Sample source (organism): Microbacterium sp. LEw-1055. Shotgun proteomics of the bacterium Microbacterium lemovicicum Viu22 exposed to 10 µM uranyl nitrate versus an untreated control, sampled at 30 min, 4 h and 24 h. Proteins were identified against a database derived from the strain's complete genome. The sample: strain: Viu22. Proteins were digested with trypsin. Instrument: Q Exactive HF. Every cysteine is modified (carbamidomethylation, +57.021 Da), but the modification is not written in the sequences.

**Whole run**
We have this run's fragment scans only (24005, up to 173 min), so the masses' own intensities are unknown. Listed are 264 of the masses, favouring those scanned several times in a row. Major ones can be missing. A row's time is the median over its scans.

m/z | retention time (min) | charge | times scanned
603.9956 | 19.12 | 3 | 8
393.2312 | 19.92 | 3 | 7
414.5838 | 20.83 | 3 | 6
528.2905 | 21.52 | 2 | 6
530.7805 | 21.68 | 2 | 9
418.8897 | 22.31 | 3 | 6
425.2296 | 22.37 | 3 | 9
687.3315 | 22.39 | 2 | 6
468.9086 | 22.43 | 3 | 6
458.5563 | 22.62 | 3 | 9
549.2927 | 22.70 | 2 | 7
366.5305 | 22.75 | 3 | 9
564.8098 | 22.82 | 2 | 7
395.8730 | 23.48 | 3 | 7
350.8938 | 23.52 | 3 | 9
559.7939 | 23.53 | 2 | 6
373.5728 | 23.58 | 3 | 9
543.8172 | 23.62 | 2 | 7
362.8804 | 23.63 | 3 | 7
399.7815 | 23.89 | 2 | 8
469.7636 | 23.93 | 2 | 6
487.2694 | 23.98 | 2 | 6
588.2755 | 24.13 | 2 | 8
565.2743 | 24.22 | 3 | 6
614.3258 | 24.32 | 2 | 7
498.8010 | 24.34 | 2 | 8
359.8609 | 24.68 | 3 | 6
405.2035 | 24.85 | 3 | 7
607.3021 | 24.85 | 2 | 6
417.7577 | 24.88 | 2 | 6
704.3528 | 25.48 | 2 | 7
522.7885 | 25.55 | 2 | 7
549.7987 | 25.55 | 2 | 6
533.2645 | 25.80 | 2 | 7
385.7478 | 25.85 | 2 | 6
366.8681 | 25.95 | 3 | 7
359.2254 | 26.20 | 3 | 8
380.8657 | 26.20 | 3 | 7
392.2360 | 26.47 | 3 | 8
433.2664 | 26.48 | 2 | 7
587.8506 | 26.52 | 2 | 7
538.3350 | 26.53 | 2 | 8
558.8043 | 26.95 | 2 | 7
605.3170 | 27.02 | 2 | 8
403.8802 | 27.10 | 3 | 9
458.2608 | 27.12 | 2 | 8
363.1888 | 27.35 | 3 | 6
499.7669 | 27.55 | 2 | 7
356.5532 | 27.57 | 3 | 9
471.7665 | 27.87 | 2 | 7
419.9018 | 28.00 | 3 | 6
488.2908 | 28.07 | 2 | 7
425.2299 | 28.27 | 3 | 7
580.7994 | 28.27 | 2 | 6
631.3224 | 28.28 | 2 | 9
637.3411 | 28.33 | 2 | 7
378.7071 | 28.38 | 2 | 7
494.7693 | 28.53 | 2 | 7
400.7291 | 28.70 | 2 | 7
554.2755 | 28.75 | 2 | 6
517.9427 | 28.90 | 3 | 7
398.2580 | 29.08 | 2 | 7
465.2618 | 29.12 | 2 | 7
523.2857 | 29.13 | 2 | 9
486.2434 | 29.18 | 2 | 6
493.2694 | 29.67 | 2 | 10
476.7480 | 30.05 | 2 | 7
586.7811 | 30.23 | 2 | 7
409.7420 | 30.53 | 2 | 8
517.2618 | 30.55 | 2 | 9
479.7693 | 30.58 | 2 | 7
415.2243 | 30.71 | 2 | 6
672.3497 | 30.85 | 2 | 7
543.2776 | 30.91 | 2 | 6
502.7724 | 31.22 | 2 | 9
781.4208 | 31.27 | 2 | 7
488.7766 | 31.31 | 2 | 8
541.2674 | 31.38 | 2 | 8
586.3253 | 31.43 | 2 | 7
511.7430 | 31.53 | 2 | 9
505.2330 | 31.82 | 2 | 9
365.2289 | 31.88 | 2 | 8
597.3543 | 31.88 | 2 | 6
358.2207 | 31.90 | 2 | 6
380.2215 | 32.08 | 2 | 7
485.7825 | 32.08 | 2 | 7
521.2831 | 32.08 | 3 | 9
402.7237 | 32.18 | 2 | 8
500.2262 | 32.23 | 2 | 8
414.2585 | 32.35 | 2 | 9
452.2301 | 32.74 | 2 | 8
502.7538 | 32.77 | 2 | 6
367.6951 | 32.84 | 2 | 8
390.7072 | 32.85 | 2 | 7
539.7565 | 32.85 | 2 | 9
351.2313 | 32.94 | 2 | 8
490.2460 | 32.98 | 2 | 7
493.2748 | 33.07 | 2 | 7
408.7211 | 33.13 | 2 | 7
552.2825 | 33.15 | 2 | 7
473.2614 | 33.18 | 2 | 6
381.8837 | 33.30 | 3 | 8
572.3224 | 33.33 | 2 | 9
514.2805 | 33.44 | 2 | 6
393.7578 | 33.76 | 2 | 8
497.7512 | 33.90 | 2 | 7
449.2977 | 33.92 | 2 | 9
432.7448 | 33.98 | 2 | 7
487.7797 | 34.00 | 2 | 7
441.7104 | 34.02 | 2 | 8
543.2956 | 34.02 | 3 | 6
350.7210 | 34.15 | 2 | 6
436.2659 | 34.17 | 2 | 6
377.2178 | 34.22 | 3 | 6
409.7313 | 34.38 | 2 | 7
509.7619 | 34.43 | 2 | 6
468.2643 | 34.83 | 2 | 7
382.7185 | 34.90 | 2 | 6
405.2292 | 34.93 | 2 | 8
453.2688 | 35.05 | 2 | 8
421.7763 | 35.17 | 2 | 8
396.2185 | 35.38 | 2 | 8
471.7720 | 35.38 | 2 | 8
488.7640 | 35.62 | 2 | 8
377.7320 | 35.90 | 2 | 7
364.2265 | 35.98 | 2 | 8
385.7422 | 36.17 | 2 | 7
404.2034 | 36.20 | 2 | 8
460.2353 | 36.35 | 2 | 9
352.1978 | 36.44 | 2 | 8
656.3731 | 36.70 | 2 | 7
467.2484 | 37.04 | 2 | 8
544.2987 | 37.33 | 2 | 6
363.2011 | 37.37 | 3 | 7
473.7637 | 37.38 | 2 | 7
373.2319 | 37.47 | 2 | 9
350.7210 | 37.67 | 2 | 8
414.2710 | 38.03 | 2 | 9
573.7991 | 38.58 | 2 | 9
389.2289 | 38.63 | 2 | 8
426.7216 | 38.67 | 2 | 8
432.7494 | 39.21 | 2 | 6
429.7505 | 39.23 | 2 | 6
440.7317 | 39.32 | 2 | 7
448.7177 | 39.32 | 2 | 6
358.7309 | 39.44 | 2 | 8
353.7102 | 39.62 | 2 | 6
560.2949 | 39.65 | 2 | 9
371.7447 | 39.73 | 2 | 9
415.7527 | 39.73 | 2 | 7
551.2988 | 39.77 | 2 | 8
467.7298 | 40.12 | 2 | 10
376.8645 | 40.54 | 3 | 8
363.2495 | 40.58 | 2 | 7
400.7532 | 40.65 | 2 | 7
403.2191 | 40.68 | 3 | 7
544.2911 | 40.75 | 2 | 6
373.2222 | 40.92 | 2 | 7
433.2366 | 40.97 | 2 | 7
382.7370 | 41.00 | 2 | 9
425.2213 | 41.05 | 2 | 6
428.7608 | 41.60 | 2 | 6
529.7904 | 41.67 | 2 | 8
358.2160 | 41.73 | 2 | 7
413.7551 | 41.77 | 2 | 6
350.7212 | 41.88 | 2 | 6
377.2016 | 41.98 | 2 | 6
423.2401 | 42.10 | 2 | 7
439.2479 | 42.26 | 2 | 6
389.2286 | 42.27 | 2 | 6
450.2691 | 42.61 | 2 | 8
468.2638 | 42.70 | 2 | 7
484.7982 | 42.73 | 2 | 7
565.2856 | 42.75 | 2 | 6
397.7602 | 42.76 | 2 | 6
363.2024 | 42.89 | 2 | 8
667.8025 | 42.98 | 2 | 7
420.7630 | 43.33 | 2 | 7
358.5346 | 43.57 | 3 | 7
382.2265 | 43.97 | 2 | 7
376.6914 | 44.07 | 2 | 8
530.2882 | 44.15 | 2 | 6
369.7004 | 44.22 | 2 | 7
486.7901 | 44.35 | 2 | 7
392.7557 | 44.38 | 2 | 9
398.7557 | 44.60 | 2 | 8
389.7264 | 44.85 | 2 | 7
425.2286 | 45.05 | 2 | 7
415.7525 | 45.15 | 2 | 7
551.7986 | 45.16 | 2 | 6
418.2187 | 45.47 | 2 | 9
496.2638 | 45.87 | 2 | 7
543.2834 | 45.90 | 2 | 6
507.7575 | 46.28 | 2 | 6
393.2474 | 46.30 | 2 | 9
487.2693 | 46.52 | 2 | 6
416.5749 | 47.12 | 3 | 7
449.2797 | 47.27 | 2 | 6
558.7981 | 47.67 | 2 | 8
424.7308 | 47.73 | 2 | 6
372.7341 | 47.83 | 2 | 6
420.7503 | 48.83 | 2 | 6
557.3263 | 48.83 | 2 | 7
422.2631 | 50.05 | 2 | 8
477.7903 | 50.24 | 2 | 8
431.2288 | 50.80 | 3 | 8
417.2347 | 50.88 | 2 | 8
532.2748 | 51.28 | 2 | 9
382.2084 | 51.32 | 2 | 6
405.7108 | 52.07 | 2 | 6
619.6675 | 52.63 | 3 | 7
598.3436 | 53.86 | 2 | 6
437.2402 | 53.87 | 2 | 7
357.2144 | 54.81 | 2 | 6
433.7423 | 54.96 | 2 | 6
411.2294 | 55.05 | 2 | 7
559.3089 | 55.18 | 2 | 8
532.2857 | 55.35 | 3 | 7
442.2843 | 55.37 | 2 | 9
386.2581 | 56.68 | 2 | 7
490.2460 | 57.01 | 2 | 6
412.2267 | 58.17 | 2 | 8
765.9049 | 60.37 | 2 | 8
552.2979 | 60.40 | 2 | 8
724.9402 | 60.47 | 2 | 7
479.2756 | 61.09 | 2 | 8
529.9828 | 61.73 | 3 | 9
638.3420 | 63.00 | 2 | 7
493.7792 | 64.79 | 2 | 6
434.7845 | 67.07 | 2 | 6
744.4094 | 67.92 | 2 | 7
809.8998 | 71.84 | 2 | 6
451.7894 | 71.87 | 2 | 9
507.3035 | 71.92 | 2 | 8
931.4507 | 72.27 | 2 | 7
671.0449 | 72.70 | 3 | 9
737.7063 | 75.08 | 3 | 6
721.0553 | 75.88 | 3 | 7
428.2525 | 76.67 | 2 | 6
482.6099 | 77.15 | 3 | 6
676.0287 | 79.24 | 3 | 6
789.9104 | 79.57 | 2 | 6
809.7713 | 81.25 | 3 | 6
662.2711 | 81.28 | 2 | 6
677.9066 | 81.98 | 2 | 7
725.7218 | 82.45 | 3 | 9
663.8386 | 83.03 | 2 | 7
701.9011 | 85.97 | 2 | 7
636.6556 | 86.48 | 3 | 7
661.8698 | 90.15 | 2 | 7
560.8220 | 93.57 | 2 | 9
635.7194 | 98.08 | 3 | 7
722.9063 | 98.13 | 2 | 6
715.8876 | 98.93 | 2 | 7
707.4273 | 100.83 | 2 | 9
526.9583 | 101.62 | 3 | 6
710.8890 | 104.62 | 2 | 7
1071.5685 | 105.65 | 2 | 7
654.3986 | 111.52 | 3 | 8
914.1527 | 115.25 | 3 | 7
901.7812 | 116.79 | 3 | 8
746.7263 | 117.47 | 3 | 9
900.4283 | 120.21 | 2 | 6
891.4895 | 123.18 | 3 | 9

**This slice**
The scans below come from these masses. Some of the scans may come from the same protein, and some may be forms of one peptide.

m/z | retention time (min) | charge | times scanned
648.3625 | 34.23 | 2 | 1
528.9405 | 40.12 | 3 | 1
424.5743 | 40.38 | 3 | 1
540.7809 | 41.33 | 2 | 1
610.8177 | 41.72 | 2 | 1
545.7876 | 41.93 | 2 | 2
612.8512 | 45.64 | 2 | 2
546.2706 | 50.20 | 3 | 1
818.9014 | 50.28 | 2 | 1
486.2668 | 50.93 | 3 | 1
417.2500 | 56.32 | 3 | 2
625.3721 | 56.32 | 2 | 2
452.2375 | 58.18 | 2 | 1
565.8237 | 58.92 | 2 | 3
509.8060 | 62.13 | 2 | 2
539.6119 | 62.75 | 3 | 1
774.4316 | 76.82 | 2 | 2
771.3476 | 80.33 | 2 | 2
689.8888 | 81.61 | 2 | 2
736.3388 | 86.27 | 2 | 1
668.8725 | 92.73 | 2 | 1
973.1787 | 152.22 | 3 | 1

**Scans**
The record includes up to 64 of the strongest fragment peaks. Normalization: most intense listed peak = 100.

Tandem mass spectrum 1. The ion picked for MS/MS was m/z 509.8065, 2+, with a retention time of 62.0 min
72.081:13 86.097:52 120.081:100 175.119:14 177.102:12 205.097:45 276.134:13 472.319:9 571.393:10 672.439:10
Likeliest peptide: FGAATVILAR, probability 0.50; else FGAATVLLAR, probability 0.50
Mass alone cannot separate the I and L versions.
Protein: DUF6798 domain-containing protein (F6W70_05835, A0AAD3X6G5, Microbacterium maritypicum)
Marked peaks for the first candidate:
72.081 → immonium V
86.097 → immonium L/I
120.081 → immonium F
175.119 → y1
177.102 → a2
205.097 → b2
276.134 → b3
571.393 → y5
672.439 → y6

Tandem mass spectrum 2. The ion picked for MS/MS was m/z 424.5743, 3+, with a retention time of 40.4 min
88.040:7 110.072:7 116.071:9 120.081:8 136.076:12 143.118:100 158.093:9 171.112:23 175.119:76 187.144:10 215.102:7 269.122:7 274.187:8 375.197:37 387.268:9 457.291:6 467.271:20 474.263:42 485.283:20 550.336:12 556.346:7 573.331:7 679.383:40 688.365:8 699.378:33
Likeliest peptide: RAGLSVDVVAER, probability 0.99
Marked peaks:
88.040 → immonium D
143.118 → int. GL-CO
158.093 → y1-NH3
171.112 → int. GL
175.119 → y1
215.102 → int. VD
375.197 → y3
457.291 → a5
467.271 → b5-H2O
474.263 → y4
485.283 → b5
573.331 → y5
688.365 → y6
699.378 → b7

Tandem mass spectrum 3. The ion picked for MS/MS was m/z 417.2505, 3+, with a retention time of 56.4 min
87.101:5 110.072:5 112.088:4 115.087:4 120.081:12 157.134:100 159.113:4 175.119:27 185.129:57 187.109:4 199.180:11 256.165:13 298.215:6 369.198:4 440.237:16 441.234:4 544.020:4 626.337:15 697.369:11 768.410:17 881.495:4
Likeliest peptide: ALALIAASVAGHR, probability 0.98
Marked peaks:
110.072 → immonium H
112.088 → immonium R-NH3
157.134 → a2
159.113 → int. SV-CO
175.119 → y1
185.129 → b2
187.109 → int. SV
256.165 → b3
369.198 → y3
440.237 → y4
626.337 → y6
697.369 → y7
768.410 → y8
881.495 → y9

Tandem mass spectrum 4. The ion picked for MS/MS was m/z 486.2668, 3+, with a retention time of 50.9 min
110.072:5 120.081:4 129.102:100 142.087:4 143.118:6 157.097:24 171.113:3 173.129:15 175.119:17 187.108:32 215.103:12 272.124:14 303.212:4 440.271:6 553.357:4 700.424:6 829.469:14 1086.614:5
Likeliest peptide: GVDVGSIEFIHKR, probability 0.99
Protein: Heme ABC transporter ATP-binding protein (RSA3_01105, A0A147FCB7, Microbacterium testaceum)
Marked peaks:
110.072 → immonium H
120.081 → immonium F
129.102 → a2
157.097 → b2
175.119 → y1
187.108 → int. VD-CO
215.103 → int. VD
272.124 → b3
303.212 → y2
440.271 → y3
553.357 → y4
700.424 → y5
829.469 → y6
1086.614 → y9

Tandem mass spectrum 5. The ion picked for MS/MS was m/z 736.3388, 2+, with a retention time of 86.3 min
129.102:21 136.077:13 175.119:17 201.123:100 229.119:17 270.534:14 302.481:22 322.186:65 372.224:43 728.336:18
Likeliest peptide: DIDADTLGAYDFR, probability 0.90
Marked peaks:
136.077 → immonium Y
175.119 → y1
201.123 → a2
229.119 → b2
322.186 → y2
728.336 → y6

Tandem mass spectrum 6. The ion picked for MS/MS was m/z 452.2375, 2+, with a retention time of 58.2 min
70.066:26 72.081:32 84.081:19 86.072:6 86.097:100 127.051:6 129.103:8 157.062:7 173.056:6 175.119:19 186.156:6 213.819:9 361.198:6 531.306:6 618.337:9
Likeliest peptide: GDLSAVWR, probability 0.99
Marked peaks:
72.081 → immonium V
86.097 → immonium L/I
173.056 → b2
175.119 → y1
361.198 → y2
531.306 → y4
618.337 → y5

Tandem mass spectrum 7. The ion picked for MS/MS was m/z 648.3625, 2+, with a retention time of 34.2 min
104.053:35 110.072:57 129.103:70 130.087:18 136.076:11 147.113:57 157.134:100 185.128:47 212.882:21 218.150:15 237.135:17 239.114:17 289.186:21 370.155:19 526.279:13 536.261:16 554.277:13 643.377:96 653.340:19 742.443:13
Likeliest peptide: AIMTHVPGTVAAK, probability 0.99
Marked peaks:
104.053 → immonium M
110.072 → immonium H
129.103 → y1-H2O
130.087 → y1-NH3
147.113 → y1
157.134 → a2
185.128 → b2
218.150 → y2
237.135 → int. HV
239.114 → int. TH
289.186 → y3
370.155 → int. MTH
526.279 → a5
536.261 → b5-H2O
554.277 → b5
643.377 → y7
653.340 → b6
742.443 → y8

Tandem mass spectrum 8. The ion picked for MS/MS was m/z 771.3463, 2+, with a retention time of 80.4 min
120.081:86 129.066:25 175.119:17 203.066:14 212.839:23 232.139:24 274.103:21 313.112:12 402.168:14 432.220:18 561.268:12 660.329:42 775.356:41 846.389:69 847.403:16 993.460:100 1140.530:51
Likeliest peptide: GASDAFFADVEAEGR, probability 0.99
Marked peaks:
120.081 → immonium F
129.066 → b2
175.119 → y1
203.066 → int. SD
232.139 → y2
274.103 → int. ASD
313.112 → b4-H2O
432.220 → y4
561.268 → y5
660.329 → y6
775.356 → y7
846.389 → y8
993.460 → y9
1140.530 → y10

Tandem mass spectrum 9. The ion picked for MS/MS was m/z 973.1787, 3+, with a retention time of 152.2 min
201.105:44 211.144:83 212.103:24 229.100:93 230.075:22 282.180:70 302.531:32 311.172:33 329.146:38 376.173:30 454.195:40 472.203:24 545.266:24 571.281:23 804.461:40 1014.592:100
Likeliest peptide: EINDVIWDYVPMFPIAPLPNVYAIK, probability 0.60
Marked peaks:
282.180 → int. PIA
311.172 → int. PNV
329.146 → int. NDV
454.195 → b4-H2O
472.203 → b4
571.281 → b5
804.461 → y7
1014.592 → y9

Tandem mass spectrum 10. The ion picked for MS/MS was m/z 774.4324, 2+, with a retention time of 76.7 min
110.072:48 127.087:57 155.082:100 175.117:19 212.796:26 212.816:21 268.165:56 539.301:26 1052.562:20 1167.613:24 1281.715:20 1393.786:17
Likeliest peptide: GPLIDTEALVAHVGR, probability 0.90
Marked peaks:
110.072 → immonium H
127.087 → a2
155.082 → b2
175.117 → y1
268.165 → b3
539.301 → y5
1167.613 → y11
1393.786 → y13

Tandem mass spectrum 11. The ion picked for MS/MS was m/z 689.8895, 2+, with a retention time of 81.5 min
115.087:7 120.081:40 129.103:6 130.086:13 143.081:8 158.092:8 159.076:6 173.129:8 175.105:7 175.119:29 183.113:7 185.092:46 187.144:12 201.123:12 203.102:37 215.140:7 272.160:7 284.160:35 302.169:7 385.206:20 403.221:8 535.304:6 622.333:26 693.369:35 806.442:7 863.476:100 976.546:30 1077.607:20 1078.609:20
Likeliest peptide: TTVTLGLASAAFAR, probability 0.99
Protein: Chromosome partitioning protein ParA (NS220_04370, A0A147EZQ4, Microbacterium testaceum)
Marked peaks:
115.087 → int. AA-CO
120.081 → immonium F
143.081 → int. AA
158.092 → y1-NH3
159.076 → int. AS
173.129 → int. TV-CO
175.105 → a2
175.119 → y1
183.113 → int. TV-H2O
185.092 → b2-H2O
187.144 → int. TL-CO
201.123 → int. TV
203.102 → b2
215.140 → int. TL
272.160 → int. TLG
284.160 → b3-H2O
302.169 → b3
385.206 → b4-H2O
403.221 → b4
535.304 → y5
622.333 → y6
693.369 → y7
806.442 → y8
863.476 → y9
976.546 → y10
1077.607 → y11
1078.609 → y11 isotope

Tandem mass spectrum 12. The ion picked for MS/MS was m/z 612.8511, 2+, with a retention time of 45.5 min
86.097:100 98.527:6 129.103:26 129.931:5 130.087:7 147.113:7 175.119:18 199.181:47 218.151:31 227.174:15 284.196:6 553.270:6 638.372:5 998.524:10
Likeliest peptide: LLGASSHILDAK, probability 0.90
Marked peaks:
86.097 → immonium L/I
129.103 → y1-H2O
130.087 → y1-NH3
147.113 → y1
199.181 → a2
218.151 → y2
227.174 → b2
284.196 → b3
998.524 → y10

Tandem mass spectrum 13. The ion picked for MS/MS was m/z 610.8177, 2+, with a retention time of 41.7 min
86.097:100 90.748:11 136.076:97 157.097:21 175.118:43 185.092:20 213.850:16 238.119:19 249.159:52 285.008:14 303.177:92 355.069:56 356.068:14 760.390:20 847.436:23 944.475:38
Likeliest peptide: IYPSAGTLDQR, probability 0.99
Marked peaks:
86.097 → immonium L/I
136.076 → immonium Y
157.097 → int. PS-CO
175.118 → y1
185.092 → int. PS
249.159 → a2
303.177 → y2
760.390 → y7
944.475 → y9

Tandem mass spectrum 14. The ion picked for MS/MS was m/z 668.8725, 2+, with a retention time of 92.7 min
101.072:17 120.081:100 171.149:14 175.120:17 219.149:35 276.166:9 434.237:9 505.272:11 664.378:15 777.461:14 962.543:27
Likeliest peptide: VFQNALQLFTR, probability 0.99
Marked peaks:
101.072 → immonium Q
120.081 → immonium F
175.120 → y1
219.149 → a2
276.166 → y2
664.378 → y5
777.461 → y6
962.543 → y8

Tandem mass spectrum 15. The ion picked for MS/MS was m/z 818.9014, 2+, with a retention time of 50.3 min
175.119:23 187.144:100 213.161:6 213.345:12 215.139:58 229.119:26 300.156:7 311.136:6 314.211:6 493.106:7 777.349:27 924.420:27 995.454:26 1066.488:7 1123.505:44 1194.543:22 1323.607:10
Likeliest peptide: TIVEAGAAFGSNESQR, probability 0.99
Marked peaks:
175.119 → y1
187.144 → a2
213.161 → int. IV
215.139 → b2
229.119 → int. VE
300.156 → int. VEA
314.211 → b3
777.349 → y7
924.420 → y8
995.454 → y9
1066.488 → y10
1123.505 → y11
1194.543 → y12
1323.607 → y13

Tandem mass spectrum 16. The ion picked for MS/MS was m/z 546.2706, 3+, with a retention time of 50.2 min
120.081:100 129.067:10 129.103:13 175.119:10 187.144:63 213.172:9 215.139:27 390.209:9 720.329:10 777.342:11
The same neutral mass as scan 15, at another charge and at about the same time. The peaks in common include that scan's b2, y1 and y7.
Likeliest peptide: TIVEAGAAFGSNESQR, probability 0.90
Marked peaks:
120.081 → immonium F
129.067 → int. AG
175.119 → y1
187.144 → a2
215.139 → b2
390.209 → y3
720.329 → y6
777.342 → y7

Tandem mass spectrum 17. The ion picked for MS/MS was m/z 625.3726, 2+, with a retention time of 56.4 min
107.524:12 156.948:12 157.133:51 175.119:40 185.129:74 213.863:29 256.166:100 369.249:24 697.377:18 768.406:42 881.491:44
Likeliest peptide: ALALIAATVGGHR, probability 0.45; else ALALIAASVAGHR, probability 0.45
More than one sequence is compatible with the scan.
Marked peaks for the first candidate:
157.133 → a2
175.119 → y1
185.129 → b2
256.166 → b3
369.249 → b4
697.377 → y7
768.406 → y8
881.491 → y9

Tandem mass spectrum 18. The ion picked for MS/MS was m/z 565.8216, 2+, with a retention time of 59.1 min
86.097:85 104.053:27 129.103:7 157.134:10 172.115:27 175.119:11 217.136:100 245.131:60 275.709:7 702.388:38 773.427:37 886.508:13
Likeliest peptide: MLLAGTANLAR, probability 0.90
Marked peaks:
86.097 → immonium L/I
104.053 → immonium M
175.119 → y1
217.136 → a2
245.131 → b2
702.388 → y7
773.427 → y8
886.508 → y9

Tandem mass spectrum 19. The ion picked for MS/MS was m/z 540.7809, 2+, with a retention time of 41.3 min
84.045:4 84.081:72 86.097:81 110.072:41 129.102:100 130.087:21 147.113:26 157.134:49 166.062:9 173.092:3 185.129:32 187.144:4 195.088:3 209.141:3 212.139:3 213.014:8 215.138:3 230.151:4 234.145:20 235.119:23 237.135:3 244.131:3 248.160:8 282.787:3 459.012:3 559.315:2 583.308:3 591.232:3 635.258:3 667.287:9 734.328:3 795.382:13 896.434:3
Likeliest peptide: ALTPDDVVTK plus a sodium ion in place of a proton (+21.982 Da), site not determined, probability 0.90
Protein: Cell wall synthesis protein Wag31 (RSA3_08850, A0A147F7U2, Microbacterium testaceum)
Marked peaks:
84.081 → immonium K-NH3
86.097 → immonium L/I
129.102 → y1-H2O
130.087 → y1-NH3
147.113 → y1
157.134 → a2
185.129 → b2
187.144 → int. LT-CO
215.138 → int. LT
230.151 → y2-H2O
248.160 → y2
583.308 → y5
635.258 → b6
734.328 → b7
795.382 → y7
896.434 → y8

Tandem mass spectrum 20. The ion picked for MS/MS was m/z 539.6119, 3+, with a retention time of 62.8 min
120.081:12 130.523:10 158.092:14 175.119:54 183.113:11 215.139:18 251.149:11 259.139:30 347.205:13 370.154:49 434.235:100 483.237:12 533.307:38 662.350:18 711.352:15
Likeliest peptide: TMHLVELEEVSATR at M+2, probability 0.99
Marked peaks:
158.092 → y1-NH3
175.119 → y1
251.149 → int. HL
259.139 → y2-NH3
347.205 → y3
370.154 → b3
434.235 → y4
483.237 → b4
533.307 → y5
662.350 → y6
711.352 → b6

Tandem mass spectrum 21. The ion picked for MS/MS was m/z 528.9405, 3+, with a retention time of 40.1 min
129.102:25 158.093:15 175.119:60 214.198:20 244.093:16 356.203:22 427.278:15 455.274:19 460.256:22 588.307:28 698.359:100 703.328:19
Likeliest peptide: RAGAVQDLADQGIDR, probability 0.99
Marked peaks:
158.093 → y1-NH3
175.119 → y1
244.093 → int. QD
356.203 → b4
427.278 → a5
455.274 → b5
460.256 → y4
588.307 → y5
698.359 → b7
703.328 → y6

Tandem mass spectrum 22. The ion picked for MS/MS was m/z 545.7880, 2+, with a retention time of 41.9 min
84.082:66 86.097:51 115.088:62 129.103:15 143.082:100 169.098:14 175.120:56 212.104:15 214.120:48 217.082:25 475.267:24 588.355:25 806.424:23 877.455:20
Likeliest peptide: AAAASMLASAAR, probability 0.99
Marked peaks:
86.097 → immonium L/I
115.088 → a2
143.082 → b2
175.120 → y1
214.120 → b3
475.267 → y5
588.355 → y6
806.424 → y8
877.455 → y9

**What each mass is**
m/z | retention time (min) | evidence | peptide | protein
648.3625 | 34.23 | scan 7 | AIMTHVPGTVAAK | -
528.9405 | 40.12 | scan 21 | RAGAVQDLADQGIDR | -
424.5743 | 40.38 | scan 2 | RAGLSVDVVAER | -
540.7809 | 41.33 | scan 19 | ALTPDDVVTK with a sodium ion in place of a proton (+21.982 Da); the site is not settled | Cell wall synthesis protein Wag31 (A0A147F7U2)
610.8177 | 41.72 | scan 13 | IYPSAGTLDQR | -
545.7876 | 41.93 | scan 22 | AAAASMLASAAR | -
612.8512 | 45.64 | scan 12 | LLGASSHILDAK | -
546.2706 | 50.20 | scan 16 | TIVEAGAAFGSNESQR | -
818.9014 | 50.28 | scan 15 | TIVEAGAAFGSNESQR | -
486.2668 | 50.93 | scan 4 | GVDVGSIEFIHKR | Heme ABC transporter ATP-binding protein (A0A147FCB7)
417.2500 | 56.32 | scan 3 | ALALIAASVAGHR | -
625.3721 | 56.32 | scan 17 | ALALIAATVGGHR (only a guess) | -
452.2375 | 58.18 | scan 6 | GDLSAVWR | -
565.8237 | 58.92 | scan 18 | MLLAGTANLAR | -
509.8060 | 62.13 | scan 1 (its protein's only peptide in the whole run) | FGAATVILAR (I or L uncertain) | DUF6798 domain-containing protein (A0AAD3X6G5) (rests on one peptide)
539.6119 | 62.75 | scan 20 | TMHLVELEEVSATR at M+2 | -
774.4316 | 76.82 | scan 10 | GPLIDTEALVAHVGR | -
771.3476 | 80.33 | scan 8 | GASDAFFADVEAEGR | -
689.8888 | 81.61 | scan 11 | TTVTLGLASAAFAR | Chromosome partitioning protein ParA (A0A147EZQ4)
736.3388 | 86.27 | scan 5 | DIDADTLGAYDFR | -
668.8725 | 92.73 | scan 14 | VFQNALQLFTR | -
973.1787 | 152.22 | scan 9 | EINDVIWDYVPMFPIAPLPNVYAIK (uncertain) | -